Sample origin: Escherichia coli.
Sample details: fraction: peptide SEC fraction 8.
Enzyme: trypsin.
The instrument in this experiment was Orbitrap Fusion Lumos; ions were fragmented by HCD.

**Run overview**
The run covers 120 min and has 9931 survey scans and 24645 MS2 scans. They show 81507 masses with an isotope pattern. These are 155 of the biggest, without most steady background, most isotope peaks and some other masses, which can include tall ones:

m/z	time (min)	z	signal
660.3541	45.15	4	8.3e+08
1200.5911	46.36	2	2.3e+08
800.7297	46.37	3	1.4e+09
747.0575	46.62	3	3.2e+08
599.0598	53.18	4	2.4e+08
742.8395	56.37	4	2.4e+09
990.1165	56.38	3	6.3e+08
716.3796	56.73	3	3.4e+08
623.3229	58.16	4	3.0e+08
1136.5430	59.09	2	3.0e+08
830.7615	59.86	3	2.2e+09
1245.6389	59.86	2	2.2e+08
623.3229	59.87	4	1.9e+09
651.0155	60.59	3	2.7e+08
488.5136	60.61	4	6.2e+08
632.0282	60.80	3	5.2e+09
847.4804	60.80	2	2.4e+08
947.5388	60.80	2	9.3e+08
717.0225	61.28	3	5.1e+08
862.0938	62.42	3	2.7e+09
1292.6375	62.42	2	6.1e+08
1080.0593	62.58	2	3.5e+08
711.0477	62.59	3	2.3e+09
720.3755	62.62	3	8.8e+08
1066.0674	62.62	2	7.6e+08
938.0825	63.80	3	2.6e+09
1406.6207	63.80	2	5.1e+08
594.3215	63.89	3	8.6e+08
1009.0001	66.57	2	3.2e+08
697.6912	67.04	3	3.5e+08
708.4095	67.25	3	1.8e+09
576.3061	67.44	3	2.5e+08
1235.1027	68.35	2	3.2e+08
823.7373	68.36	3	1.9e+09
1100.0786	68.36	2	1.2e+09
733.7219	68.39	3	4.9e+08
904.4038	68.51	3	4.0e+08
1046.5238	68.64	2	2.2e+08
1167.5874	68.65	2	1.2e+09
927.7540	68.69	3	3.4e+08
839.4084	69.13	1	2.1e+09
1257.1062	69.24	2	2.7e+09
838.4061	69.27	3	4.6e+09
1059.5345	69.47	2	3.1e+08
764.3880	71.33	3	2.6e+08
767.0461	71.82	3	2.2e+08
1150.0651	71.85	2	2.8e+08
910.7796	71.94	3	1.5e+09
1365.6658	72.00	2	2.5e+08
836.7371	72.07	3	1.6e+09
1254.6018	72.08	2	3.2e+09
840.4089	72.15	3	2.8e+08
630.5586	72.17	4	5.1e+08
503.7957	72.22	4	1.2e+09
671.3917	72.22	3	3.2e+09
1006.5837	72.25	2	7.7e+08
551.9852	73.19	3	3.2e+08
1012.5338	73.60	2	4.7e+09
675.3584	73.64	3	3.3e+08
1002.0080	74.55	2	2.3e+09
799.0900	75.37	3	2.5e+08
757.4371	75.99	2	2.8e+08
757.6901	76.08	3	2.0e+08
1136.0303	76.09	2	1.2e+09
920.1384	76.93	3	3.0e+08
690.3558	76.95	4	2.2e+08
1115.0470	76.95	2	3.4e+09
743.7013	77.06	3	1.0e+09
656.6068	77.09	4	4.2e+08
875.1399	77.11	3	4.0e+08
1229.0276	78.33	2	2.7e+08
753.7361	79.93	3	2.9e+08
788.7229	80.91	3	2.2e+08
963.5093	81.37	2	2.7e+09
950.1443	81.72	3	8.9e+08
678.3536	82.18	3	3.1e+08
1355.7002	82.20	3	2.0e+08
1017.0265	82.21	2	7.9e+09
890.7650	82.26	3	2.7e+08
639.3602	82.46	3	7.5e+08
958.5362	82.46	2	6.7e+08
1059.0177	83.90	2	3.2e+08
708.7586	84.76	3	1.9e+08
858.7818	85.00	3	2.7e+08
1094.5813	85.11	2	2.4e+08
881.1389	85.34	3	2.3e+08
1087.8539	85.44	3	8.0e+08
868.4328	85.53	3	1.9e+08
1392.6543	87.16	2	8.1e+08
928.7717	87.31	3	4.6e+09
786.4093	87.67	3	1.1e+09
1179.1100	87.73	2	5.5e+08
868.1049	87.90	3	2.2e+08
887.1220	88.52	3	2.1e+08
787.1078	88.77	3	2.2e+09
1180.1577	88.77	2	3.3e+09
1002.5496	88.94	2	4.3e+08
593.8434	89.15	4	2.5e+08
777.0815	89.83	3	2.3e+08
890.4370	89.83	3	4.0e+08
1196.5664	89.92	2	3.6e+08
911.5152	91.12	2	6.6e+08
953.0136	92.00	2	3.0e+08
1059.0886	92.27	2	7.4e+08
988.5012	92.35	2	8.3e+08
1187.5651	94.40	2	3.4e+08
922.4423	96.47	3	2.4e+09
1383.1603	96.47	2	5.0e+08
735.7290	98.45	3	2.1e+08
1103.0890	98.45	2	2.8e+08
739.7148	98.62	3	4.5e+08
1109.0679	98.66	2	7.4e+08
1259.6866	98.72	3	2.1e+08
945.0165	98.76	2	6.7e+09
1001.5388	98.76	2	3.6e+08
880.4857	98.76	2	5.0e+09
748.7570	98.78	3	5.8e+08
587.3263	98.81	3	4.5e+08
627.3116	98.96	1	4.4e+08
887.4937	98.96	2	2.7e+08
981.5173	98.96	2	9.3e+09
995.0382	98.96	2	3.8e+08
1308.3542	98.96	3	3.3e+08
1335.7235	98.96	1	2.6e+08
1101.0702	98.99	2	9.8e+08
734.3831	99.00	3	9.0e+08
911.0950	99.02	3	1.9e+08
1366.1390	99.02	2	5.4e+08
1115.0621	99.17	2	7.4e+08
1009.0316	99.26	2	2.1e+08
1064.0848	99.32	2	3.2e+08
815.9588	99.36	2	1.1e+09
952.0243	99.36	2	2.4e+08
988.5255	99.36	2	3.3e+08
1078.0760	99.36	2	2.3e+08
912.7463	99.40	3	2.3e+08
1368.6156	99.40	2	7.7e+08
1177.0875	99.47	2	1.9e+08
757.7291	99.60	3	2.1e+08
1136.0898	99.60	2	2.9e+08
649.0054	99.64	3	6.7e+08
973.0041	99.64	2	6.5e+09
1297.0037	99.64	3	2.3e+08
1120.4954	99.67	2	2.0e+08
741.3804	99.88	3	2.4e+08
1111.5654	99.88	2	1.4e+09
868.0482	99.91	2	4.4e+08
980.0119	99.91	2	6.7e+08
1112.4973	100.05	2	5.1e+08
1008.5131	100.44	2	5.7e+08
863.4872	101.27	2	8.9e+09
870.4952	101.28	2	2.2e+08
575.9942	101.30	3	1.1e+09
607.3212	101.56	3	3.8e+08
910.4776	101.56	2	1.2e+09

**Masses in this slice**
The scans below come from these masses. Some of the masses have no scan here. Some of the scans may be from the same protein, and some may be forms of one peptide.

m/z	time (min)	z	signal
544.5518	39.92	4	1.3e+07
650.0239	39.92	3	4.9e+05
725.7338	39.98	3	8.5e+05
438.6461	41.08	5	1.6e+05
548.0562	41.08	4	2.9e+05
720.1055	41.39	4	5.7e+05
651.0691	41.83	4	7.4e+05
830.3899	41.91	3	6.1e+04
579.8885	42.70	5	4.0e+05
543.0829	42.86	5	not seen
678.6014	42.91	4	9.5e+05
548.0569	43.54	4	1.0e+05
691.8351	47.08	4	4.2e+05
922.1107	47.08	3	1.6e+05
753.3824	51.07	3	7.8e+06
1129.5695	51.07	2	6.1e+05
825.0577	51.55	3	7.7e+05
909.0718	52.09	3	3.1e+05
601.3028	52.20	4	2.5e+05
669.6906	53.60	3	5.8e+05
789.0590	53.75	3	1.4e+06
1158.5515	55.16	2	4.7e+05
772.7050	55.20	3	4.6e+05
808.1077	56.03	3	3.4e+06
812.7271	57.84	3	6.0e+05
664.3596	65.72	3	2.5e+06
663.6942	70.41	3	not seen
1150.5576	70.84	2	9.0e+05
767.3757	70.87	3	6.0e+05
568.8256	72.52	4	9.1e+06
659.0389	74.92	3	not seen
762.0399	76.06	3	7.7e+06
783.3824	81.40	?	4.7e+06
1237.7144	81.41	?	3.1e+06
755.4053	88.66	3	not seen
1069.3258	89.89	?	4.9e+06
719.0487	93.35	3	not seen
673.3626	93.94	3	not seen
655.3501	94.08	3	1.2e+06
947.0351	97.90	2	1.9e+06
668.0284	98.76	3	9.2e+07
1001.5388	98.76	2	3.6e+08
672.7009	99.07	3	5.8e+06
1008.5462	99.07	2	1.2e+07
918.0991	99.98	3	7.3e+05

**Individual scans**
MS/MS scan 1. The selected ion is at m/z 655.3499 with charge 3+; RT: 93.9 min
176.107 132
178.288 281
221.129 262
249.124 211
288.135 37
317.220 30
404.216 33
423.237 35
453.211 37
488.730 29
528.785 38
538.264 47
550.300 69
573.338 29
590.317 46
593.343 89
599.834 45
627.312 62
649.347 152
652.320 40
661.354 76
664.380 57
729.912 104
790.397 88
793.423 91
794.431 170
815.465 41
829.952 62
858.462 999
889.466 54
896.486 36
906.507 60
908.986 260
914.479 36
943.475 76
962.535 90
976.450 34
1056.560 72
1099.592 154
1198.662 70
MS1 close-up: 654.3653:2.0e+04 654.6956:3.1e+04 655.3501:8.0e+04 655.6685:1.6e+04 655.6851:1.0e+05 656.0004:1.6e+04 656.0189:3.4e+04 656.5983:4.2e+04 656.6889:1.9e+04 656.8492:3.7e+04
Peak identities:
ion	m/z
y3 +GIK	317.220
y5 +QQ	573.338
y7 +LE	815.465
y8 +F	962.535
y9 +H	1099.592
y9 2+	550.300
y10 +V	1198.662
y10 2+	599.834
y12 2+ +FI	729.912
y13 2+ +E	794.431
y14 2+ +A	829.952
y15 2+ +G	858.462
y16 2+ +T	908.986
b2 +FT	249.124
b3-H2O	288.135
a2	221.129
precursor-H2O 3+	649.347
Assignment: FTGAEFIVHFLEQQGIK - very high, 99%
Protein: Acetolactate synthase isozyme 1 large subunit (ilvB, P08142)

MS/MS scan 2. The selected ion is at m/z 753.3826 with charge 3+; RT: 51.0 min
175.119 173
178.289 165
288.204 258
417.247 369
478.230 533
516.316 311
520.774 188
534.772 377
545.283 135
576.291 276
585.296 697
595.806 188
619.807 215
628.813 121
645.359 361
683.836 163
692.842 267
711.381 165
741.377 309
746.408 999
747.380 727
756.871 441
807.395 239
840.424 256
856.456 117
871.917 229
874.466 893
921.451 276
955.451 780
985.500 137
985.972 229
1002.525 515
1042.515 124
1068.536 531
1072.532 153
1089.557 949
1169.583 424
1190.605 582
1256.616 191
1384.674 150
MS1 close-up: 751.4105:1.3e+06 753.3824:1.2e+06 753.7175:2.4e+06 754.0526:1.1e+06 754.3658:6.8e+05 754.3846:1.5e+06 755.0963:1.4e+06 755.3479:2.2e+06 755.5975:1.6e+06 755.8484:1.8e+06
Peak identities:
ion	m/z
y1 +R	175.119
y2 +L	288.204
y3 +E	417.247
y4 +V	516.316
y5 +E	645.359
y6 +T	746.408
y7 +Q	874.466
y8 +Q	1002.525
y9 +S	1089.557
y9 2+	545.283
y10 +T	1190.605
y10 2+	595.806
b7	711.381
b8 +E	840.424
b9 +D	955.451
b9 2+	478.230
b10 +L	1068.536
b10 2+	534.772
b11 +T	1169.583
b11 2+	585.296
b12 +S	1256.616
b12 2+	628.813
b13 +Q	1384.674
b13 2+	692.842
b14 2+ +Q	756.871
b15 2+ +T	807.395
b16 2+ +E	871.917
b17 2+ +V	921.451
b18 2+ +E	985.972
b19 2+ +L	1042.515
y7-H2O	856.456
y8-NH3	985.500
y9-NH3	1072.532
b11-H2O 2+	576.291
b12-H2O 2+	619.807
b13-H2O 2+	683.836
precursor-H2O 3+	747.380
Assignment: AGREPSLEDLTSQQTEVELR - very high, 99%
Protein: Transcription-repair-coupling factor (mfd, P30958)

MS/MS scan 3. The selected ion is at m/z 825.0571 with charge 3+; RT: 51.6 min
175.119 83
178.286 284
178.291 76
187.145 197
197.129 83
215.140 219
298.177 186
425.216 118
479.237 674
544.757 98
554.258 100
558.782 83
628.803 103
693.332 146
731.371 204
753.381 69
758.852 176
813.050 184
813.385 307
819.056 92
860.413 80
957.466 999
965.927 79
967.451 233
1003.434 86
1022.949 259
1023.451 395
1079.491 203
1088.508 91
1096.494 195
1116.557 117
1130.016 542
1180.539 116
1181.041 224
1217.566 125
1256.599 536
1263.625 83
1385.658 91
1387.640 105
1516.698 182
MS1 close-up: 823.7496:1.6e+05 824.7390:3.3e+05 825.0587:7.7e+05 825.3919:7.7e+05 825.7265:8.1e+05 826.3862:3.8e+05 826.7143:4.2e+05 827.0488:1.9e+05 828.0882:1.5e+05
Peak identities:
ion	m/z
y1 +R	175.119
y7	731.371
y8 +E	860.413
y9 +P	957.466
y9 2+	479.237
y10 +M	1088.508
y10 2+	544.757
y12 +PA	1256.599
y12 2+	628.803
y13 +M	1387.640
y17 2+	965.927
y18 2+ +N	1022.949
y19 2+ +L	1079.491
y20 2+ +T	1130.016
y21 2+ +T	1180.539
b2 +IT	215.140
b10	1217.566
b12 +PA	1385.658
b12 2+	693.332
b13 +M	1516.698
b13 2+	758.852
b2-H2O	197.129
b3-H2O	298.177
a2	187.145
precursor-H2O 3+	819.056
y18 2+ iso1	1023.451
y21 2+ iso1	1181.041
Assignment: ITTLNENYHMPAMPEGAEEGIR - very high, 99%
Protein: Pyruvate dehydrogenase E1 component (aceE, P0AFG9)

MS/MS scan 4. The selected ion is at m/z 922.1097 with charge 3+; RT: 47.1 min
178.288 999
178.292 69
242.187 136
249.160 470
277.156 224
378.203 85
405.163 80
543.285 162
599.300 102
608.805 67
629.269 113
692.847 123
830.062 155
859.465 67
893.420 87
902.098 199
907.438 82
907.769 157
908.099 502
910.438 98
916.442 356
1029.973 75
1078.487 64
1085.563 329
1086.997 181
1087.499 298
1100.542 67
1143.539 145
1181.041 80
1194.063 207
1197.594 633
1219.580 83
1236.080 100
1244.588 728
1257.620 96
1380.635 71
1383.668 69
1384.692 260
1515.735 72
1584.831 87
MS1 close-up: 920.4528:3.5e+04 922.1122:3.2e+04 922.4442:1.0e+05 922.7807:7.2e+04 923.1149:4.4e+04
Peak identities:
ion	m/z
y8	859.465
y10 +PE	1085.563
y10 2+	543.285
y11 2+ +M	608.805
y13 +PA	1384.692
y13 2+	692.847
y14 +M	1515.735
y18 2+	1029.973
y19 2+ +N	1086.997
y20 2+ +L	1143.539
y21 2+ +T	1194.063
y22 2+ +T	1244.588
y22 3+	830.062
b2 +YI	277.156
b3 +T	378.203
b11	1380.635
y19-NH3 2+	1078.487
y22-NH3 2+	1236.080
a2	249.160
precursor-NH3 3+	916.442
y19 2+ iso1	1087.499
Assignment: YITTLNENYHMPAMPEGAEEGIRK - high, 90%
Protein: Pyruvate dehydrogenase E1 component (aceE, P0AFG9)

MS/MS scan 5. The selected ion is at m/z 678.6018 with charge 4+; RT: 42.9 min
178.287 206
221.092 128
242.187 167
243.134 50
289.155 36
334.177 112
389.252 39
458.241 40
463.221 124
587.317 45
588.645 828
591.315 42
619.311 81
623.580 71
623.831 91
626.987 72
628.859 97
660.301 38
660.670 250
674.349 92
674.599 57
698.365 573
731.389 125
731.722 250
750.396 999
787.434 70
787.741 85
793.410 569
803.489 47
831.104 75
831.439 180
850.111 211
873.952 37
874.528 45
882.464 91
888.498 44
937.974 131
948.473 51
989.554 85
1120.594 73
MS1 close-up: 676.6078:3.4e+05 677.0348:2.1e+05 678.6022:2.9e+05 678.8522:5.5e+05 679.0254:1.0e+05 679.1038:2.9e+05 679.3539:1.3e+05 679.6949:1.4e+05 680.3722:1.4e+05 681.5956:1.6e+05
Peak identities:
ion	m/z
y3 +TLR	389.252
y10 2+	628.859
y15 2+	882.464
y15 3+	588.645
y16 3+ +D	626.987
y17 3+ +T	660.670
y18 3+ +I	698.365
y19 3+ +V	731.389
y20 3+ +G	750.396
y21 3+ +E	793.410
y22 3+ +L	831.104
y22 4+	623.580
y23 3+ +G	850.111
b2 +YG	221.092
b3 +L	334.177
b4 +E	463.221
b6 +GV	619.311
b9 +ITD	948.473
y15-NH3 2+	873.952
a6	591.315
precursor-NH3 4+	674.349
internal-LE	243.134
y22 4+ iso1	623.831
precursor-NH3 4+ iso1	674.599
y19 3+ iso1	731.722
y22 3+ iso1	831.439
Assignment: YGLEGVITDPHTGDRRPLTEDTLR - high, 90%
Protein: Putative glutamate--cysteine ligase 2 (ybdK, P77213)

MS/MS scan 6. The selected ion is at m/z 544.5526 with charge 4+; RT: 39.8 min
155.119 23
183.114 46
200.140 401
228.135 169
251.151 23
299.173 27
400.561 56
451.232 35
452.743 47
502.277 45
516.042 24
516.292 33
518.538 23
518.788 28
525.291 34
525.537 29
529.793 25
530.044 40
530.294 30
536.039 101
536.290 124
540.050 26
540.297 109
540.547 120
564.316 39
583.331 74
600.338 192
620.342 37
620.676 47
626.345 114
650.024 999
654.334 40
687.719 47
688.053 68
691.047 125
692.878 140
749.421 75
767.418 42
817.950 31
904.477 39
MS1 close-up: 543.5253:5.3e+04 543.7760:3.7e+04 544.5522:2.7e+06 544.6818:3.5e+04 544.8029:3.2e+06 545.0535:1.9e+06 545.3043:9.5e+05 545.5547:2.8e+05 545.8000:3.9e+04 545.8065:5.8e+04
Peak identities:
ion	m/z
y5	525.291
y6 +E	654.334
y7 +L	767.418
y8 +H	904.477
y8 2+	452.743
y9 2+ +V	502.277
y11 2+ +PV	600.338
y11 3+	400.561
y13 2+ +GQ	692.878
y14 2+ +I	749.421
y15 2+ +H	817.950
y16 3+ +L	583.331
y17 3+ +E	626.345
y18 3+ +A	650.024
y19 3+ +L	687.719
y19 4+	516.042
b2 +NL	228.135
b3 +A	299.173
a2	200.140
precursor-H2O 4+	540.050
precursor-NH3 4+	540.297
internal-LH	251.151
internal-AELH	451.232
y19 4+ iso1	516.292
precursor-NH3 4+ iso1	540.547
y19 3+ iso1	688.053
Assignment: NLAELHIGQPVVHLEHGVGR - very high, 99%
Protein: Transcription-repair-coupling factor (mfd, P30958)

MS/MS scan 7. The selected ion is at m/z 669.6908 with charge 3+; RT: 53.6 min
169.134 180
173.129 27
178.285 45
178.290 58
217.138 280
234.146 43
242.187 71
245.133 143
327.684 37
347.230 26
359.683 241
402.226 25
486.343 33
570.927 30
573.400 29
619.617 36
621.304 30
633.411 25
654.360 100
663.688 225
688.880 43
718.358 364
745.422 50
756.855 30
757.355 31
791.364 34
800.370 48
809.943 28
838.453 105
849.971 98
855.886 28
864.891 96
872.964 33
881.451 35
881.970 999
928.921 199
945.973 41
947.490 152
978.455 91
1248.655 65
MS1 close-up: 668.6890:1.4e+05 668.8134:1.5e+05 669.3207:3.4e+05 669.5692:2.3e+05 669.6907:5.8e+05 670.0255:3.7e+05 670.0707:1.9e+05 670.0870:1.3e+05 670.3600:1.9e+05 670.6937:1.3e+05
Peak identities:
ion	m/z
y2 +SK	234.146
y3 +L	347.230
y5 +LL	573.400
y11	1248.655
y12 2+ +K	688.880
y13 2+ +I	745.422
y14 2+ +E	809.943
y15 2+ +G	838.453
y16 2+ +S	881.970
y17 2+ +M	947.490
b2 +LM	245.133
y16-CH4SO 2+	849.971
y16-H2O 2+	872.964
a2	217.138
precursor-H2O 3+	663.688
internal-IK	242.187
Assignment: LMSGEIKGDQDM[+15.9949]ILLLSK - very high, 99%
Protein: Fumarate and nitrate reduction regulatory protein (fnr, P0A9E7)

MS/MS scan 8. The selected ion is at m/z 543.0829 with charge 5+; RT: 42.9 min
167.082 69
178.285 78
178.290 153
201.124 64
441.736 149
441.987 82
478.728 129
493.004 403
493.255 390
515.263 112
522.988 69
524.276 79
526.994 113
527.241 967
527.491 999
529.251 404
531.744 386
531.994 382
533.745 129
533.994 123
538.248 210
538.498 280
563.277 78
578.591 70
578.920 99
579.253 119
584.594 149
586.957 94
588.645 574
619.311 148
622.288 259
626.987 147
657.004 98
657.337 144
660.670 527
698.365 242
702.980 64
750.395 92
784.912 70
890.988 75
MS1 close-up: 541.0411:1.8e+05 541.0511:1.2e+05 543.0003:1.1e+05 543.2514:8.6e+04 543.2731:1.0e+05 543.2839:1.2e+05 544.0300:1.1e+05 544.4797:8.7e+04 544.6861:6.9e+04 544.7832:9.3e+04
Same neutral mass as scan 5, in a different charge state and at about the same time. The peaks in common include that scan's b6, y15 3+, y16 3+, y17 3+, y18 3+ and y20 3+.
Peak identities:
ion	m/z
y15 3+	588.645
y16 3+ +D	626.987
y17 3+ +T	660.670
y18 3+ +I	698.365
y20 3+ +GV	750.395
b6	619.311
Assignment: YGLEGVITDPHTGDRRPLTEDTLR - low, 60%
Protein: Putative glutamate--cysteine ligase 2 (ybdK, P77213), if the peptide is right

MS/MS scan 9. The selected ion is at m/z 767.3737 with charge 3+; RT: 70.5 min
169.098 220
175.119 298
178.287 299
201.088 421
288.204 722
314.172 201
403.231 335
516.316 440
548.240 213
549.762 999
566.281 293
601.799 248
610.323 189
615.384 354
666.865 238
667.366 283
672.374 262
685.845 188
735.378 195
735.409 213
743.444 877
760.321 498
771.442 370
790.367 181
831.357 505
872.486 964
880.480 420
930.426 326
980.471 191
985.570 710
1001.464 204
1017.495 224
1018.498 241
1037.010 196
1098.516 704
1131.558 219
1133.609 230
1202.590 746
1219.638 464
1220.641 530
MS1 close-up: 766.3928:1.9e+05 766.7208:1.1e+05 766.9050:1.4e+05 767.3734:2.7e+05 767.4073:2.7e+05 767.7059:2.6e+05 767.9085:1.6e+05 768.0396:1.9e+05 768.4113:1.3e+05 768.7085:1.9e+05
Peak identities:
ion	m/z
y6	760.321
y7 +A	831.357
y8 +V	930.426
y9 +A	1001.464
y10 +P	1098.516
y10 2+	549.762
b6	672.374
b7 +V	771.442
b10 +MND	1131.558
b11 +A	1202.590
a7	743.444
Assignment: VPYIAQVMNDAPAVASTDYM[+15.9949]K - high, 90%
Protein: Pyruvate dehydrogenase E1 component (aceE, P0AFG9)

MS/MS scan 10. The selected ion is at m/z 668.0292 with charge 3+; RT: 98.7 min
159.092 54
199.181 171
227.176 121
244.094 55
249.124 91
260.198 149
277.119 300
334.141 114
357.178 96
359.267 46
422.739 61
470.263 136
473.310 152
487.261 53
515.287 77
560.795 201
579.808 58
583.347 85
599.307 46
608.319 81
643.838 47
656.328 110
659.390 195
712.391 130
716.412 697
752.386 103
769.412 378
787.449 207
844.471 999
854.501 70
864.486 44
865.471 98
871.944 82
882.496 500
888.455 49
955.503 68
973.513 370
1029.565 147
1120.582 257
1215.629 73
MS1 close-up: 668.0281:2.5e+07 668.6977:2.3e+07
Peak identities:
ion	m/z
y2 +IK	260.198
y3 +V	359.267
y4 +N	473.310
y5 +W	659.390
y6 +G	716.412
y7 +A	787.449
y8 +G	844.471
y8 2+	422.739
y9 +E	973.513
y9 2+	487.261
y10 +F	1120.582
y10 2+	560.795
y16 2+	888.455
b2 +II	227.176
b4 +NE	470.263
b5 +L	583.347
b6 +E	712.391
b7 +G	769.412
b8 +I	882.496
b9 +F	1029.565
b11 +EG	1215.629
y9-H2O	955.503
b7-NH3	752.386
b8-H2O	864.486
b8-NH3	865.471
a2	199.181
a8	854.501
internal-NE	244.094
internal-FE-CO	249.124
internal-FE	277.119
internal-FEG	334.141
internal-INE	357.178
imm W	159.092
Assignment: IINELEGIFEGAGWNVIK - very high, 99%
Protein: Pyruvate dehydrogenase E1 component (aceE, P0AFG9)

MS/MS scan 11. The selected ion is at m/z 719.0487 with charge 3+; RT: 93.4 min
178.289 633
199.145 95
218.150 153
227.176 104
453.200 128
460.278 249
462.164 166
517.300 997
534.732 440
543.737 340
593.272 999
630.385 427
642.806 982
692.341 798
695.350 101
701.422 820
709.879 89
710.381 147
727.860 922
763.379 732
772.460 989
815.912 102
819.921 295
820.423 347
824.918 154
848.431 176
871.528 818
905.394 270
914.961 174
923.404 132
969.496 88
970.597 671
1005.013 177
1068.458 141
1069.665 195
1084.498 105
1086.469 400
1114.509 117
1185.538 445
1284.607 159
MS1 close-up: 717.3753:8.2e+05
Peak identities:
ion	m/z
y2 +AK	218.150
y4 +EL	460.278
y5 +G	517.300
y6 +L	630.385
y7 +A	701.422
y8 +A	772.460
y9 +V	871.528
y10 +V	970.597
y11 +V	1069.665
b8	923.404
b9 +Y	1086.469
b9 2+	543.737
b10 +V	1185.538
b10 2+	593.272
b11 +V	1284.607
b11 2+	642.806
b12 2+ +V	692.341
b13 2+ +A	727.860
b14 2+ +A	763.379
b15 2+ +L	819.921
b16 2+ +G	848.431
b18 2+ +EL	969.496
b19 2+ +A	1005.013
b8-H2O	905.394
b8-H2O 2+	453.200
b9-H2O	1068.458
b9-H2O 2+	534.732
internal-VV	199.145
b15 2+ iso1	820.423
Assignment: HHFEVDASYVVVAALGELAK - very high, 99%
Protein: Pyruvate dehydrogenase E1 component (aceE, P0AFG9)

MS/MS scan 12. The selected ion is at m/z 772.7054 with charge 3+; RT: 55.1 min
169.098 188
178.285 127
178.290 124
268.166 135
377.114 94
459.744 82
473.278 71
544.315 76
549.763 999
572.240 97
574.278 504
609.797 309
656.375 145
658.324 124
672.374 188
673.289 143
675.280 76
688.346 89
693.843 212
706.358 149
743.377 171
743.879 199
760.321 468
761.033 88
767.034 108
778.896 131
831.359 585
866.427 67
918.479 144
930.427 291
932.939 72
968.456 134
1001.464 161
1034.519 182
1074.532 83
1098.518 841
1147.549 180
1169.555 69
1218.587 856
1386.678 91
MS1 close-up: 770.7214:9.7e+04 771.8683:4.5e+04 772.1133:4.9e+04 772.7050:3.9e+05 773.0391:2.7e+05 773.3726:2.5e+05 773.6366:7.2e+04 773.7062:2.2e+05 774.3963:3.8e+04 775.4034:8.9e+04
Against scan 9, the neutral mass is about 16.00 Da heavier. The peaks in common include scan 9's b6, y6, y7, y8, y9, y10 and y10 2+. Moved by the same mass: scan 9's b10 to 1147.549, b11 to 1218.587.
Peak identities:
ion	m/z
y4	572.240
y5 +T	673.289
y6 +S	760.321
y7 +A	831.359
y8 +V	930.427
y9 +A	1001.464
y10 +P	1098.518
y10 2+	549.763
y11 +A	1169.555
b4	473.278
b5 +A	544.315
b6 +Q	672.374
b8 +VM[+15.9949]	918.479
b10 +ND	1147.549
b11 +A	1218.587
b13 +PA	1386.678
y8-CH4SO	866.427
y10-CH4SO	1034.519
precursor-NH3 3+	767.034
internal-AP	169.098
internal-PAV	268.166
internal-M[+15.9949]ND	377.114
Assignment: VPYIAQVM[+15.9949]NDAPAVASTDYM[+15.9949]K - high, 95%
Protein: Pyruvate dehydrogenase E1 component (aceE, P0AFG9)

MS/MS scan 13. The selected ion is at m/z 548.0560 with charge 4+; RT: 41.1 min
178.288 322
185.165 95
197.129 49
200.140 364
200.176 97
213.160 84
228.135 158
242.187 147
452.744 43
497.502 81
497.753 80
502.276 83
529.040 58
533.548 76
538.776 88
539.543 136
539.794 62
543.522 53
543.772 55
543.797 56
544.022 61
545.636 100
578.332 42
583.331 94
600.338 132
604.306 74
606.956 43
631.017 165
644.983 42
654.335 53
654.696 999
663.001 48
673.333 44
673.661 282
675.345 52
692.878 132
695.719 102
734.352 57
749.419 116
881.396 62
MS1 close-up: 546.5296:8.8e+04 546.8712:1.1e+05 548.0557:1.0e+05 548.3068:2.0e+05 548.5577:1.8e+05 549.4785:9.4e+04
Compared with scan 6, the neutral mass is about 14.01 Da heavier. Recurring here: that scan's b2, y6, y8 2+, y9 2+, y11 2+, y13 2+, y14 2+ and y16 3+. Shifted by that mass, divided by the ion's charge: scan 6's y17 3+ to 631.017, y18 3+ to 654.696.
Peak identities:
ion	m/z
y6	654.335
y8 2+ +HL	452.744
y9 2+ +V	502.276
y11 2+ +PV	600.338
y13 2+ +GQ	692.878
y14 2+ +I	749.419
y15 3+ +H	545.636
y16 3+ +L	583.331
y17 3+ +E[+14.0157]	631.017
y18 3+ +A	654.696
b2 +NL	228.135
b6-NH3	675.345
a2	200.140
precursor-NH3 4+	543.797
internal-PV	197.129
Assignment: NLAE[+14.0157]LHIGQPVVHLEHGVGR - high, 85%
Protein: Transcription-repair-coupling factor (mfd, P30958)

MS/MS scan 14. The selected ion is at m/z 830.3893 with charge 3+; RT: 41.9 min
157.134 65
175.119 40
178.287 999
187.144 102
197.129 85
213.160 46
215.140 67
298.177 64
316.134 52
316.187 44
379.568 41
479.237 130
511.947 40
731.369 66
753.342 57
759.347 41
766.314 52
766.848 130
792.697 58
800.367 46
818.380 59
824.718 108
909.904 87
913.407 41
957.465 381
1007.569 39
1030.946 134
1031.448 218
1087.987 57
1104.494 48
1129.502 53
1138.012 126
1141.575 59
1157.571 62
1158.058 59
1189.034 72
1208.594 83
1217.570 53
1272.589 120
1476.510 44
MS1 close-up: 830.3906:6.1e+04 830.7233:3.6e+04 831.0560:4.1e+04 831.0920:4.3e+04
Compared with scan 3, the neutral mass is about 16.00 Da heavier. Recurring here: scan 3's b2, b10, y1, y7, y9 and y9 2+. Shifted by that mass, divided by the ion's charge: scan 3's b13 2+ to 766.848, y10 to 1104.494, y12 to 1272.589, y18 2+ to 1030.946, y20 2+ to 1138.012.
Peak identities:
ion	m/z
y1 +R	175.119
y7	731.369
y9 +PE	957.465
y9 2+	479.237
y10 +M[+15.9949]	1104.494
y12 +PA	1272.589
y18 2+	1030.946
y20 2+ +TL	1138.012
y21 3+ +T	792.697
b2 +IT	215.140
b3 +T	316.187
b10	1217.570
b13 2+ +PAM[+15.9949]	766.848
y12-CH4SO	1208.594
y20-NH3 2+	1129.502
b2-H2O	197.129
b3-H2O	298.177
a2	187.144
precursor-NH3 3+	824.718
internal-PAM[+15.9949]	316.134
y18 2+ iso1	1031.448
Assignment: ITTLNENYHMPAM[+15.9949]PEGAEEGIR - high, 90%
Protein: Pyruvate dehydrogenase E1 component (aceE, P0AFG9)

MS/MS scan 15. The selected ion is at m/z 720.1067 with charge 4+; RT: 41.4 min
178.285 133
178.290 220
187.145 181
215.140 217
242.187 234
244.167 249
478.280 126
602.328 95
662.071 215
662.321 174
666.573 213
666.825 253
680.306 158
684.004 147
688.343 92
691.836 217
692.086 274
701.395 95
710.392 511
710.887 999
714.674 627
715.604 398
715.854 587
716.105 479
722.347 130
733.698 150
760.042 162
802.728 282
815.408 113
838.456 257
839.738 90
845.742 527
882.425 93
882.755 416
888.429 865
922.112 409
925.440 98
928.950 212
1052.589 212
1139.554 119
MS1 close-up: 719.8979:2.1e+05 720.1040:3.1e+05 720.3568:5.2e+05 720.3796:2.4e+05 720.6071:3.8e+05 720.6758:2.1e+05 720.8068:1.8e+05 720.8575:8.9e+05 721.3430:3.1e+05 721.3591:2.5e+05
Peak identities:
ion	m/z
y2 +PK	244.167
y4 +PH	478.280
y7 +SSY	815.408
y11	1139.554
y13 2+ +VH	688.343
y18 3+	684.004
y19 3+ +D	722.347
y20 3+ +L	760.042
y21 3+ +Q	802.728
y22 3+ +E	845.742
y23 3+ +Q	888.429
y23 4+	666.573
y24 3+ +T	922.112
y24 4+	691.836
b2 +LT	215.140
a2	187.145
precursor-H2O 4+	715.604
precursor-NH3 4+	715.854
y23 4+ iso1	666.825
y24 4+ iso1	692.086
precursor-NH3 4+ iso1	716.105
Assignment: LTQEQLDNFRQEVHGN[-17.0265]GLSSYPHPK - moderate, 65%
Protein: Pyruvate dehydrogenase E1 component (aceE, P0AFG9), if the peptide is right

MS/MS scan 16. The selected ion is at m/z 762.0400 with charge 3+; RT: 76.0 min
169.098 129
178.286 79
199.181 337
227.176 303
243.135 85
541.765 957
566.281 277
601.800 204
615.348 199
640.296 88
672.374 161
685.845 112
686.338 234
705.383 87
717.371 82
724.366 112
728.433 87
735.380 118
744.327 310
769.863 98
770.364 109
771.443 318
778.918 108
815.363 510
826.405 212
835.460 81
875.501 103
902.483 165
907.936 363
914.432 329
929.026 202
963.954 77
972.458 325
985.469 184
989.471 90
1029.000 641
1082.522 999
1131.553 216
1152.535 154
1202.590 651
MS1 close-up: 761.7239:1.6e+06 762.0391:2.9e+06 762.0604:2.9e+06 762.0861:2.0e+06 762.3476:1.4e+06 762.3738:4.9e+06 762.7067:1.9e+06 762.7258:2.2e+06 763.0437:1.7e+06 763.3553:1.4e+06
Compared with scan 9, the neutral mass is about 16.00 Da lighter. Recurring here: that scan's b6, b7, b10 and b11. Shifted by that mass: that scan's y6 to 744.327, y7 to 815.363, y8 to 914.432, y9 to 985.469, y10 to 1082.522.
Peak identities:
ion	m/z
y6	744.327
y7 +A	815.363
y8 +V	914.432
y9 +A	985.469
y10 +P	1082.522
y10 2+	541.765
b6	672.374
b7 +V	771.443
b8 +M	902.483
b10 +ND	1131.553
b11 +A	1202.590
internal-AP	169.098
Assignment: VPYIAQVMNDAPAVASTDYMK - high, 90%
Protein: Pyruvate dehydrogenase E1 component (aceE, P0AFG9)

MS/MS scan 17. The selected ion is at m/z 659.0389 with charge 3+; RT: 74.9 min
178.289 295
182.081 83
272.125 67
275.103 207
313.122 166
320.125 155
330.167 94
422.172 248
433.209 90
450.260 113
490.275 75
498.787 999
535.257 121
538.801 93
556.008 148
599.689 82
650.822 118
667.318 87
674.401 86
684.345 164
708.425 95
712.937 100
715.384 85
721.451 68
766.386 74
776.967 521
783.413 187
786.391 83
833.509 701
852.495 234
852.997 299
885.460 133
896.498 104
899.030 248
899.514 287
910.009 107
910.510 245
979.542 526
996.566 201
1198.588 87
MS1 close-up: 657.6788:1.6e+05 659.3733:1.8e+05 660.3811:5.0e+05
Peak identities:
ion	m/z
y5	674.401
y7 +PQ	899.514
y7 2+	450.260
y8 +P	996.566
y8 2+	498.787
y14 2+	852.495
y15 2+ +D	910.009
b3 +GVD	272.125
b9	979.542
b9 2+	490.275
b10 2+ +P	538.801
internal-PMRPLL	708.425
y14 2+ iso1	852.997
Assignment: GVDPMRPLLPPQSLWLR - high, 90%
Protein: Transcription-repair-coupling factor (mfd, P30958)

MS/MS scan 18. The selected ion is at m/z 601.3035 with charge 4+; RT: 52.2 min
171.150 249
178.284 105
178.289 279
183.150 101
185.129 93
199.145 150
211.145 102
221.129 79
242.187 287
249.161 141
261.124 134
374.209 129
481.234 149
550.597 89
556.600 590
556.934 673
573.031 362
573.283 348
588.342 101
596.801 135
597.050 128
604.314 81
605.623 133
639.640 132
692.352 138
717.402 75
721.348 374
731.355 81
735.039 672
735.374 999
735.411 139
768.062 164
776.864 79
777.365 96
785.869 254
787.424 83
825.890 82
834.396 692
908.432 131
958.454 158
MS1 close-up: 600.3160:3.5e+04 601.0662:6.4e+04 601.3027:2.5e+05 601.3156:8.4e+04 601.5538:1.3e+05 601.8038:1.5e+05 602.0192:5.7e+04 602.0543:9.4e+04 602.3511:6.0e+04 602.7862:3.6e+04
Peak identities:
ion	m/z
y6	787.424
y12 2+	721.348
y12 3+	481.234
y13 2+ +E	785.869
y14 2+ +P	834.396
y14 3+	556.600
y15 3+ +F	605.623
y16 2+ +T	958.454
y18 3+ +YI	731.355
y19 4+ +P	573.031
b2 +LP	211.145
b3 +Y	374.209
b5 +IT	588.342
b6 +F	735.411
y13-H2O 2+	776.864
y14-NH3 2+	825.890
b6-H2O	717.402
a2	183.150
precursor-H2O 4+	596.801
precursor-NH3 4+	597.050
internal-PY	261.124
y14 3+ iso1	556.934
y19 4+ iso1	573.283
y13-H2O 2+ iso1	777.365
Assignment: LPYITFPEGSE[+14.0157]EHTYLHAQR - very low, 20%; alternatively LPYITFPEGSEE[+14.0157]HTYLHAQR - very low, 20%
The peaks do not settle the modification site.
Protein: Pyruvate dehydrogenase E1 component (aceE, P0AFG9), if the peptide is right

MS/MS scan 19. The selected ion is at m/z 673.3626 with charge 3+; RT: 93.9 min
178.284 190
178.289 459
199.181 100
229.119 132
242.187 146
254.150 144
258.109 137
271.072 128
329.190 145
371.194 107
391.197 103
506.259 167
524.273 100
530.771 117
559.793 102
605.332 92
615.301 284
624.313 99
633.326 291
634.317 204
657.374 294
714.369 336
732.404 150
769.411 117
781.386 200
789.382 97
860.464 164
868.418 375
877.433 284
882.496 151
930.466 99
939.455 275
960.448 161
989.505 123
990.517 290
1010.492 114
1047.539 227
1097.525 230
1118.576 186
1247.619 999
Peak identities:
ion	m/z
y6	732.404
y8 +GA	860.464
y9 +E	989.505
b7	769.411
b8 +I	882.496
y2-H2O	242.187
y10-H2O	1118.576
a2	199.181
Assignment: IINELEGIFEGAGW[+15.9949]NVIK - very low, 30%
Protein: Pyruvate dehydrogenase E1 component (aceE, P0AFG9), if the peptide is right

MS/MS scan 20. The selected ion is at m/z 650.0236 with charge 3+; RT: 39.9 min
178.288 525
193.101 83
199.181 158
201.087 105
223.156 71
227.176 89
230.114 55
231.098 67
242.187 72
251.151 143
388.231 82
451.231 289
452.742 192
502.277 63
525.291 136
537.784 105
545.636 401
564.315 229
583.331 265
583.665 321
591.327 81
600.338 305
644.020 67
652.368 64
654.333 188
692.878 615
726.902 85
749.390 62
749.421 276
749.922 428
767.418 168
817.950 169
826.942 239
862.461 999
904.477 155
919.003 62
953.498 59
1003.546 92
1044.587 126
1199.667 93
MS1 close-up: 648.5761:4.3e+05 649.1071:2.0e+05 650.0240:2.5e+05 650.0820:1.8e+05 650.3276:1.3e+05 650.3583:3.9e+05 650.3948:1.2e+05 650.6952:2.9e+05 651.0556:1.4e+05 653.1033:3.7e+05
Against scan 6, the neutral mass is about 227.13 Da lighter. The two peak together, so the shorter may have broken off the longer in the ion source. Shared peaks include scan 6's y8, y8 2+, y9 2+, y11 2+, y13 2+, y14 2+, y15 2+ and y16 3+.
Peak identities:
ion	m/z
y4	388.231
y5 +H	525.291
y6 +E	654.333
y7 +L	767.418
y8 +H	904.477
y8 2+	452.742
y9 +V	1003.546
y9 2+	502.277
y11 +PV	1199.667
y11 2+	600.338
y13 2+ +GQ	692.878
y14 2+ +I	749.421
y15 2+ +H	817.950
y15 3+	545.636
y16 3+ +L	583.331
b2 +AE	201.087
b4 +LH	451.231
b5 +I	564.315
b7 +GQ	749.390
b10 +PVV	1044.587
b11 2+ +H	591.327
precursor-H2O 3+	644.020
internal-LH-CO	223.156
internal-LH	251.151
y16 3+ iso1	583.665
y14 2+ iso1	749.922
Assignment: AELHIGQPVVHLEHGVGR - very high, 99%
Protein: Transcription-repair-coupling factor (mfd, P30958)

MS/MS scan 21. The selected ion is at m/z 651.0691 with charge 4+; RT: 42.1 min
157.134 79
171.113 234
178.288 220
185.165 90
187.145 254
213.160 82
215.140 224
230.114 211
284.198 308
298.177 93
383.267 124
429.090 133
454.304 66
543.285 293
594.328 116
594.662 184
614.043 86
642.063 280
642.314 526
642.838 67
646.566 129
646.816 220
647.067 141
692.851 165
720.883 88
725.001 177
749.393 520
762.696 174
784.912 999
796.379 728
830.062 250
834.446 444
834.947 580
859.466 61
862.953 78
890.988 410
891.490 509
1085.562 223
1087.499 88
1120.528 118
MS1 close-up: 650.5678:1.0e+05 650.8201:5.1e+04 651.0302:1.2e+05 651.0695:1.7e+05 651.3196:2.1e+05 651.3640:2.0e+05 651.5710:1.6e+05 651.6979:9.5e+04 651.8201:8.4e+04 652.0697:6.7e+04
Relative to scan 3, the neutral mass is about 128.10 Da heavier. The peaks in common include that scan's b2. Shifted by that mass, divided by the ion's charge: that scan's y7 to 859.466 (y8 here), y9 to 1085.562 (y10 here), y9 2+ to 543.285 (y10 2+ here), y12 2+ to 692.851 (y13 2+ here).
Peak identities:
ion	m/z
y8	859.466
y10 +PE	1085.562
y10 2+	543.285
y13 2+ +PAM	692.851
y19 3+	725.001
y20 3+ +L	762.696
y21 3+ +T	796.379
y22 3+ +T	830.062
b2 +IT	215.140
b3-H2O	298.177
a2	187.145
precursor-H2O 4+	646.566
precursor-NH3 4+	646.816
precursor-NH3 4+ iso1	647.067
Assignment: ITTLNENYHMPAMPEGAEEGIRK - high, 90%
Protein: Pyruvate dehydrogenase E1 component (aceE, P0AFG9)

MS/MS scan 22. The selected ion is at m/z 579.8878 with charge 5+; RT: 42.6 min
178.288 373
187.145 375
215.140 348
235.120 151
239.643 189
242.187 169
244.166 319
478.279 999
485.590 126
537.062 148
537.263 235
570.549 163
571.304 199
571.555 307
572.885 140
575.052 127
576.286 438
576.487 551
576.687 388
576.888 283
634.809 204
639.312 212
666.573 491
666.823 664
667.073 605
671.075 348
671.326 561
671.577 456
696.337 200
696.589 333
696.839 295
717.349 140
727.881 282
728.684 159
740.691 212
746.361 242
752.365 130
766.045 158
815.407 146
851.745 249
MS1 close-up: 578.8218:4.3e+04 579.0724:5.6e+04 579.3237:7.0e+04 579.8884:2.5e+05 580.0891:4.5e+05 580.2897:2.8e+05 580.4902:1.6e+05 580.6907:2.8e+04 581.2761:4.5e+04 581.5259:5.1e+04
Peak identities:
ion	m/z
y2 +PK	244.166
y4 +PH	478.279
y4 2+	239.643
y7 +SSY	815.407
y20 3+	766.045
y22 3+ +EQ	851.745
y23 5+ +Q	537.062
b2 +LT	215.140
b20 3+	752.365
a2	187.145
precursor-H2O 5+	576.286
precursor-NH3 5+	576.487
y23 5+ iso1	537.263
precursor-NH3 5+ iso1	576.687
precursor-NH3 5+ iso2	576.888
Assignment: LTQEQLDNFRQEVHGN[+0.9840]GLSSYPHPK - low, 40%; alternatively LTQEQLDN[+0.9840]FRQEVHGNGLSSYPHPK - very low, 25%; alternatively LTQ[+0.9840]EQLDNFRQEVHGNGLSSYPHPK - very low, 5%; alternatively LTQEQ[+0.9840]LDNFRQEVHGNGLSSYPHPK - very low, 5%
The peaks do not settle the modification site.
Protein: Pyruvate dehydrogenase E1 component (aceE, P0AFG9), if the peptide is right

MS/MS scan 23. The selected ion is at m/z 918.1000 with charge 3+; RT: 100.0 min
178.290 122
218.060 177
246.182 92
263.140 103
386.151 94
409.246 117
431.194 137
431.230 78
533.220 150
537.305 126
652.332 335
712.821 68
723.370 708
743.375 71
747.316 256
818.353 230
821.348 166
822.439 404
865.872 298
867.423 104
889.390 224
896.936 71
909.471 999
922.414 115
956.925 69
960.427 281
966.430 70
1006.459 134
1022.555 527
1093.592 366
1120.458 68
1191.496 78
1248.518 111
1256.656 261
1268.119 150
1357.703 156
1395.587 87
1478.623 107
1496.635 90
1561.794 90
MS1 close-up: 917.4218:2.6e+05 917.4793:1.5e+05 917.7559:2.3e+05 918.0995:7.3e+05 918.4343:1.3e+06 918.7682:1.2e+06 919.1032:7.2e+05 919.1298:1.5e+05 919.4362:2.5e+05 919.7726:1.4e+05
Peak identities:
ion	m/z
y2 +VK	246.182
y3 +Y	409.246
y4 +Q	537.305
y5 +D	652.332
y6 +A	723.370
y7 +V	822.439
y8 +S	909.471
y9 +L	1022.555
y10 +A	1093.592
y11 +Y	1256.656
y12 +T	1357.703
y14 +GF	1561.794
y16 2+ +C[+57.0215]A	896.936
y24 2+	1268.119
b2 +GC[+57.0215]	218.060
b4 +PA	386.151
b5 +F	533.220
b7 +DV	747.316
b8 +A	818.353
b9 +A	889.390
b10 +A	960.427
b11 +C[+57.0215]	1120.458
b12 +A	1191.496
b13 +G	1248.518
b14 +F	1395.587
b15 +T	1496.635
b15-H2O	1478.623
internal-YV	263.140
internal-PAFD	431.194
Assignment: GC[+57.0215]PAFDVAAAC[+57.0215]AGFTYALSVADQYVK - very high, 99%
Protein: Beta-ketoacyl-[acyl-carrier-protein] synthase III (fabH, P0A6R2)

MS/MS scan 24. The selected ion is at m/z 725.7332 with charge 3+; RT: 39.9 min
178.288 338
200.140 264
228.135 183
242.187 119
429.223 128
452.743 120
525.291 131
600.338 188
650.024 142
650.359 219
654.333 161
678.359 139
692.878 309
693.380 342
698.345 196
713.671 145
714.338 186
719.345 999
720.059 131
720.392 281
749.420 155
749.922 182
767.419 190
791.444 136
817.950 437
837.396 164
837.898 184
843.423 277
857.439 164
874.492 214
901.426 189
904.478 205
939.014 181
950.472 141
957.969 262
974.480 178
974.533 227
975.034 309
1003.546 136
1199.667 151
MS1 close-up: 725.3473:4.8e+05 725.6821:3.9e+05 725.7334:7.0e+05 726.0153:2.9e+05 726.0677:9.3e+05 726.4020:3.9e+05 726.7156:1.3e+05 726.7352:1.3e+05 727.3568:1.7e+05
The same neutral mass as scan 6, at another charge and at about the same time. The peaks in common include that scan's y7, y8, y8 2+, y11 2+, y13 2+, y14 2+, y15 2+ and y18 3+.
Peak identities:
ion	m/z
y5	525.291
y6 +E	654.333
y7 +L	767.419
y8 +H	904.478
y8 2+	452.743
y9 +V	1003.546
y11 +PV	1199.667
y11 2+	600.338
y13 2+ +GQ	692.878
y14 2+ +I	749.420
y15 2+ +H	817.950
y16 2+ +L	874.492
y17 2+ +E	939.014
y18 2+ +A	974.533
y18 3+	650.024
b2 +NL	228.135
b6	678.359
b7 +I	791.444
a2	200.140
precursor-NH3 3+	720.059
y18 3+ iso1	650.359
y13 2+ iso1	693.380
precursor-NH3 3+ iso1	720.392
y14 2+ iso1	749.922
y18 2+ iso1	975.034
Assignment: NLAELHIGQPVVHLEHGVGR - very high, 99%
Protein: Transcription-repair-coupling factor (mfd, P30958)

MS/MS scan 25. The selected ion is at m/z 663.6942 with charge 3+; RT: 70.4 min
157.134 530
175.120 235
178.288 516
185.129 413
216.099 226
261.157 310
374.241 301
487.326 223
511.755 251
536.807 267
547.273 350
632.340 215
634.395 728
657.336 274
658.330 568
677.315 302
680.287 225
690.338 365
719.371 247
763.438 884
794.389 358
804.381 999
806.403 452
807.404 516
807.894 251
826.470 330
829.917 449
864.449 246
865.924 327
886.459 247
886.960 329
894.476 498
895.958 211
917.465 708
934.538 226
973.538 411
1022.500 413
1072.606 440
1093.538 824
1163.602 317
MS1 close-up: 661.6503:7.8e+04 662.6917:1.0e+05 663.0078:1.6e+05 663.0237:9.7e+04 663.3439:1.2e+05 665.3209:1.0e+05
Peak identities:
ion	m/z
y1 +R	175.120
y5	690.338
y6 +N	804.381
y7 +I	917.465
y9 +FV	1163.602
b7	826.470
b8 +F	973.538
b9 +V	1072.606
b9 2+	536.807
Assignment: E[+14.0157]KLDNLVFVINC[+57.0215]NLQR - very low, 25%; alternatively EKLD[+14.0157]NLVFVINC[+57.0215]NLQR - very low, 10%
The peaks do not settle the modification site.
Protein: Pyruvate dehydrogenase E1 component (aceE, P0AFG9), if the peptide is right

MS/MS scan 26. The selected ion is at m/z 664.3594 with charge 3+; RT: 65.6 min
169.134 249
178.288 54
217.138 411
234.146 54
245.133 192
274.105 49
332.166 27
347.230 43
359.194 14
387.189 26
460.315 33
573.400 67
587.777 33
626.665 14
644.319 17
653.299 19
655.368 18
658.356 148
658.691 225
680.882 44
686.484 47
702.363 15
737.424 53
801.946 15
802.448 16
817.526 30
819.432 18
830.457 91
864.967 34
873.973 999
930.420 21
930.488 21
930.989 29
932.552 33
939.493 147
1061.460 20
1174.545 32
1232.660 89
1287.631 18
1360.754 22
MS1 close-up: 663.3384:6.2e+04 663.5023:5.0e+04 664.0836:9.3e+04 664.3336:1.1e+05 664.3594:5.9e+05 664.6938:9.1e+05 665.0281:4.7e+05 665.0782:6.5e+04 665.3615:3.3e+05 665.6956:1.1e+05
Against scan 7, this peptide measures about 15.99 Da lighter. Shared peaks include that scan's b2, y2, y3 and y5. Moved by the same mass, divided by the ion's charge: scan 7's y11 to 1232.660, y12 2+ to 680.882, y13 2+ to 737.424, y14 2+ to 801.946, y15 2+ to 830.457.
Peak identities:
ion	m/z
y2 +SK	234.146
y3 +L	347.230
y4 +L	460.315
y5 +L	573.400
y6 +I	686.484
y7 +M	817.526
y8 +D	932.552
y11 +GDQ	1232.660
y12 +K	1360.754
y12 2+	680.882
y13 2+ +I	737.424
y14 2+ +E	801.946
y15 2+ +G	830.457
y16 2+ +S	873.973
y17 2+ +M	939.493
y17 3+	626.665
b2 +LM	245.133
b3 +S	332.166
b11	1174.545
b11 2+	587.777
b12 2+ +M	653.299
y16-H2O 2+	864.967
y17-H2O 2+	930.488
a2	217.138
precursor-H2O 3+	658.356
precursor-NH3 3+	658.691
internal-SGE	274.105
internal-SGEI	387.189
y14 2+ iso1	802.448
y17-H2O 2+ iso1	930.989
Assignment: LMSGEIKGDQDMILLLSK - very high, 99%
Protein: Fumarate and nitrate reduction regulatory protein (fnr, P0A9E7)

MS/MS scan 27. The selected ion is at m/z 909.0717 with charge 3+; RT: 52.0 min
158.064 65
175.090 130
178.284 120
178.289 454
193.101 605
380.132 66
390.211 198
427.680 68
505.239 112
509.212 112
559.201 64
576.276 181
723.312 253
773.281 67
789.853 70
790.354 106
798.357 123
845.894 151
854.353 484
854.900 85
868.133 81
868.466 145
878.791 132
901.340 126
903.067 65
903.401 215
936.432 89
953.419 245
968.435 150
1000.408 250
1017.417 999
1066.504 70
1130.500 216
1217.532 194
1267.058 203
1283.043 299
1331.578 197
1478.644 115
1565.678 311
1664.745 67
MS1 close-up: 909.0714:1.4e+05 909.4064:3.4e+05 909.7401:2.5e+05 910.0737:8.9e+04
Peak identities: nothing assigned
Assignment: unassigned

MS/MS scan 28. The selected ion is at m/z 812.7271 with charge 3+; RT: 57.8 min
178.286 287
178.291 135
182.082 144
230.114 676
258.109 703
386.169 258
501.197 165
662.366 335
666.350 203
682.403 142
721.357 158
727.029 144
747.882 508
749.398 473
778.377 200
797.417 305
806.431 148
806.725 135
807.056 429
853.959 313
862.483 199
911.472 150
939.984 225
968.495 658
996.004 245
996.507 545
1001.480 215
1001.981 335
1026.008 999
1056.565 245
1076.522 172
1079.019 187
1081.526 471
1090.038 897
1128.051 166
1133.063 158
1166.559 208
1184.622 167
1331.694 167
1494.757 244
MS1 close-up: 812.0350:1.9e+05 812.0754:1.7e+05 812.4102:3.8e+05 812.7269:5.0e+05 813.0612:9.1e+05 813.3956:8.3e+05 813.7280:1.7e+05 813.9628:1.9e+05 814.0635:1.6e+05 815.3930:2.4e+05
Peak identities:
ion	m/z
y6	662.366
y7 +S	749.398
y8 +I	862.483
y10 +GH	1056.565
y11 +Q	1184.622
y12 +F	1331.694
y12 2+	666.350
y13 +Y	1494.757
y13 2+	747.882
y14 2+ +V	797.417
y15 2+ +L	853.959
y16 2+ +D	911.472
y17 2+ +G	939.984
y18 2+ +G	968.495
y19 2+ +D	1026.008
y20 2+ +Q	1090.038
y20 3+	727.029
b2 +NE[+14.0157]	258.109
b3 +Q	386.169
b4 +D	501.197
y20-NH3 2+	1081.526
a2	230.114
precursor-H2O 3+	806.725
precursor-NH3 3+	807.056
Assignment: NE[+14.0157]QDGGDLVYFQGHISPGVYAR - high, 90%
Protein: Pyruvate dehydrogenase E1 component (aceE, P0AFG9)

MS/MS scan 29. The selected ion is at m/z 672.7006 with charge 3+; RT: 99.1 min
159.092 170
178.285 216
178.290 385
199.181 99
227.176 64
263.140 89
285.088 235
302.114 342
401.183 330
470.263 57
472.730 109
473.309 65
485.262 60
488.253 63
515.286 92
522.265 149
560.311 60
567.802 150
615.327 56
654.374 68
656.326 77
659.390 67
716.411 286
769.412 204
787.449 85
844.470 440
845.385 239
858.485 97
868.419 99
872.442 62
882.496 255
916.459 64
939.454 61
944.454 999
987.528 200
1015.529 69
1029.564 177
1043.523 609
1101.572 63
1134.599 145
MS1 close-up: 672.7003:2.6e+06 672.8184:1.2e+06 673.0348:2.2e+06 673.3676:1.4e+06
Against scan 10, the neutral mass is about 14.01 Da heavier. Recurring here: scan 10's b7, b8, b9, y4, y5, y6, y7 and y8. Shifted by that mass, divided by the ion's charge: that scan's y9 to 987.528, y10 to 1134.599, y10 2+ to 567.802.
Peak identities:
ion	m/z
y4	473.309
y5 +W	659.390
y6 +G	716.411
y7 +A	787.449
y8 +G	844.470
y9 +E[+14.0157]	987.528
y10 +F	1134.599
y10 2+	567.802
b2 +II	227.176
b4 +NE	470.263
b7 +LEG	769.412
b8 +I	882.496
b9 +F	1029.564
y9-H2O 2+	485.262
a2	199.181
imm W	159.092
Assignment: IINELEGIFE[+14.0157]GAGWNVIK - high, 90%
Protein: Pyruvate dehydrogenase E1 component (aceE, P0AFG9)

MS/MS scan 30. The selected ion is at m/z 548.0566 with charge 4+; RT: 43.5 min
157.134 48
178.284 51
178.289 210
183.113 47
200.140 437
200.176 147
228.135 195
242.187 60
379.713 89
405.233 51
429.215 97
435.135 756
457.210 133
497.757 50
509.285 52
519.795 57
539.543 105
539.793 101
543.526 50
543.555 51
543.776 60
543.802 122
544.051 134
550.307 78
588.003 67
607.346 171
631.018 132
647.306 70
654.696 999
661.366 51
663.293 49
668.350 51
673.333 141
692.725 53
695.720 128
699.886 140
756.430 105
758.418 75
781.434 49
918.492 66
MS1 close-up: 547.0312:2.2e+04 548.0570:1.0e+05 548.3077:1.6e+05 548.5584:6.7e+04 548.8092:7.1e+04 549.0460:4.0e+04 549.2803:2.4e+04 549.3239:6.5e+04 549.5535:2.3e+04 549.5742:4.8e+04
Same precursor as scan 13, but 2 min later. A modification may sit on another residue here, which would move the fragments between the two sites. Recurring here: that scan's b2, y17 3+ and y18 3+.
Peak identities:
ion	m/z
y6	668.350
y7 +L	781.434
y8 +H	918.492
y9 2+ +V	509.285
y11 2+ +PV	607.346
y11 3+	405.233
y13 2+ +GQ	699.886
y14 2+ +I	756.430
y15 3+ +H	550.307
y16 3+ +L	588.003
y17 3+ +E	631.018
y18 3+ +A	654.696
b2 +NL	228.135
a2	200.140
precursor-H2O 4+	543.555
precursor-NH3 4+	543.802
precursor-NH3 4+ iso1	544.051
Assignment: NLAELHIGQPVVHLE[+14.0157]HGVGR - moderate, 80%
Protein: Transcription-repair-coupling factor (mfd, P30958), if the peptide is right

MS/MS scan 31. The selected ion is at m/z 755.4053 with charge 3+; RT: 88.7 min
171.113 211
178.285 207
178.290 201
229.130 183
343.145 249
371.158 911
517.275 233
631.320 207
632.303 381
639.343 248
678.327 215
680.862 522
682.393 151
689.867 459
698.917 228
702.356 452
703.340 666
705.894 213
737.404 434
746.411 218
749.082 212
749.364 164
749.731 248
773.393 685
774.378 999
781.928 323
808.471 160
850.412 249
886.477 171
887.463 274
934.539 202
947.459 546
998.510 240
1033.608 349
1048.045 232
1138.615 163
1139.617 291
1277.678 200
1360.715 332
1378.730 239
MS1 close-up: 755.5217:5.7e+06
Peak identities:
ion	m/z
y4	517.275
y5 +N	631.320
y6 +A	702.356
y7 +A	773.393
y8 +L	886.477
b2 +VA	171.113
b9	934.539
b10 +V	1033.608
b12 +DE	1277.678
b12 2+	639.343
b13 +T	1378.730
b13 2+	689.867
b14 2+ +L	746.411
b15 2+ +A	781.928
b13-H2O	1360.715
b13-H2O 2+	680.862
b14-H2O 2+	737.404
precursor-NH3 3+	749.731
Assignment: VAVTELAHIVDETLAANNLDR - high, 90%
Protein: Beta-ketoacyl-[acyl-carrier-protein] synthase III (fabH, P0A6R2)

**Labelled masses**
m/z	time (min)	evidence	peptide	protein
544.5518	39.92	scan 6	NLAELHIGQPVVHLEHGVGR	mfd
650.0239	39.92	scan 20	AELHIGQPVVHLEHGVGR	mfd
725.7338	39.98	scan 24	NLAELHIGQPVVHLEHGVGR	mfd
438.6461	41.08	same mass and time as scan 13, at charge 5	NLAE[+14.0157]LHIGQPVVHLEHGVGR	mfd
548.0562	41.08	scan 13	NLAE[+14.0157]LHIGQPVVHLEHGVGR	mfd
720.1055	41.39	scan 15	LTQEQLDNFRQEVHGN[-17.0265]GLSSYPHPK (uncertain)	aceE, if the peptide is right
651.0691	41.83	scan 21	ITTLNENYHMPAMPEGAEEGIRK	aceE
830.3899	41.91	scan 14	ITTLNENYHMPAM[+15.9949]PEGAEEGIR	aceE
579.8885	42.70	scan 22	LTQEQLDNFRQEVHGN[+0.9840]GLSSYPHPK (only a guess)	aceE, if the peptide is right
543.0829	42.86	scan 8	YGLEGVITDPHTGDRRPLTEDTLR (uncertain)	ybdK, if the peptide is right
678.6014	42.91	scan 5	YGLEGVITDPHTGDRRPLTEDTLR	ybdK
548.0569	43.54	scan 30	NLAELHIGQPVVHLE[+14.0157]HGVGR (uncertain)	mfd, if the peptide is right
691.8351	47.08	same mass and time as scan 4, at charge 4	YITTLNENYHMPAMPEGAEEGIRK	aceE
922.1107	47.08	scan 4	YITTLNENYHMPAMPEGAEEGIRK	aceE
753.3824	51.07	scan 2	AGREPSLEDLTSQQTEVELR	mfd
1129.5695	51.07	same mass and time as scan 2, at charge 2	AGREPSLEDLTSQQTEVELR	mfd
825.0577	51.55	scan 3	ITTLNENYHMPAMPEGAEEGIR	aceE
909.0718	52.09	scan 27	unknown	-
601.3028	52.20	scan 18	LPYITFPEGSE[+14.0157]EHTYLHAQR (only a guess)	aceE, if the peptide is right
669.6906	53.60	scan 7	LMSGEIKGDQDM[+15.9949]ILLLSK	fnr
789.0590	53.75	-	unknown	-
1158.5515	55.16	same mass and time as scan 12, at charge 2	VPYIAQVM[+15.9949]NDAPAVASTDYM[+15.9949]K	aceE
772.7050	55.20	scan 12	VPYIAQVM[+15.9949]NDAPAVASTDYM[+15.9949]K	aceE
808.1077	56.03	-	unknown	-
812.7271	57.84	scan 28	NE[+14.0157]QDGGDLVYFQGHISPGVYAR	aceE
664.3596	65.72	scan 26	LMSGEIKGDQDMILLLSK	fnr
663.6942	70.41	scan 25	E[+14.0157]KLDNLVFVINC[+57.0215]NLQR (only a guess)	aceE, if the peptide is right
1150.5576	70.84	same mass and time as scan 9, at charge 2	VPYIAQVMNDAPAVASTDYM[+15.9949]K	aceE
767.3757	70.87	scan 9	VPYIAQVMNDAPAVASTDYM[+15.9949]K	aceE
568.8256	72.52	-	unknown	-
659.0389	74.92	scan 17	GVDPMRPLLPPQSLWLR	mfd
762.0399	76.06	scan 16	VPYIAQVMNDAPAVASTDYMK	aceE
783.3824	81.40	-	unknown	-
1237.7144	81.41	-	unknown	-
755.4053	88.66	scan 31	VAVTELAHIVDETLAANNLDR	fabH
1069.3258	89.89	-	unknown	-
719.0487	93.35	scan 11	HHFEVDASYVVVAALGELAK	aceE
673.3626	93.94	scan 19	IINELEGIFEGAGW[+15.9949]NVIK (only a guess)	aceE, if the peptide is right
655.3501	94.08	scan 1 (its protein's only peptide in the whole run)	FTGAEFIVHFLEQQGIK	ilvB (rests on one peptide)
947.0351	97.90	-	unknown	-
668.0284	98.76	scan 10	IINELEGIFEGAGWNVIK	aceE
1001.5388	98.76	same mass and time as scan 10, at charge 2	IINELEGIFEGAGWNVIK	aceE
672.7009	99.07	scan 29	IINELEGIFE[+14.0157]GAGWNVIK	aceE
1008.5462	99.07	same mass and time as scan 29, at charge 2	IINELEGIFE[+14.0157]GAGWNVIK	aceE
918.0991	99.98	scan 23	GC[+57.0215]PAFDVAAAC[+57.0215]AGFTYALSVADQYVK	fabH

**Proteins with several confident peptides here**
- Scans 2, 6, 13, 17, 20 and 24: 4 peptides of Transcription-repair-coupling factor (mfd, P30958). These scans cover residues 307-323, 473-492 and 988-1007 of its 1148 residues. Scan 30 may belong here too.
- Scans 3, 4, 9, 10, 11, 12, 14, 16, 21, 28 and 29: 7 peptides of Pyruvate dehydrogenase E1 component (aceE, P0AFG9). These scans cover residues 130-151, 275-292, 689-712, 786-806 and 840-859 of its 887 residues. Scans 15, 18, 19, 22 and 25 may belong here too.
- Scans 23 and 31: 2 peptides of Beta-ketoacyl-[acyl-carrier-protein] synthase III (fabH, P0A6R2). These scans cover residues 102-127 and 215-235 of its 317 residues.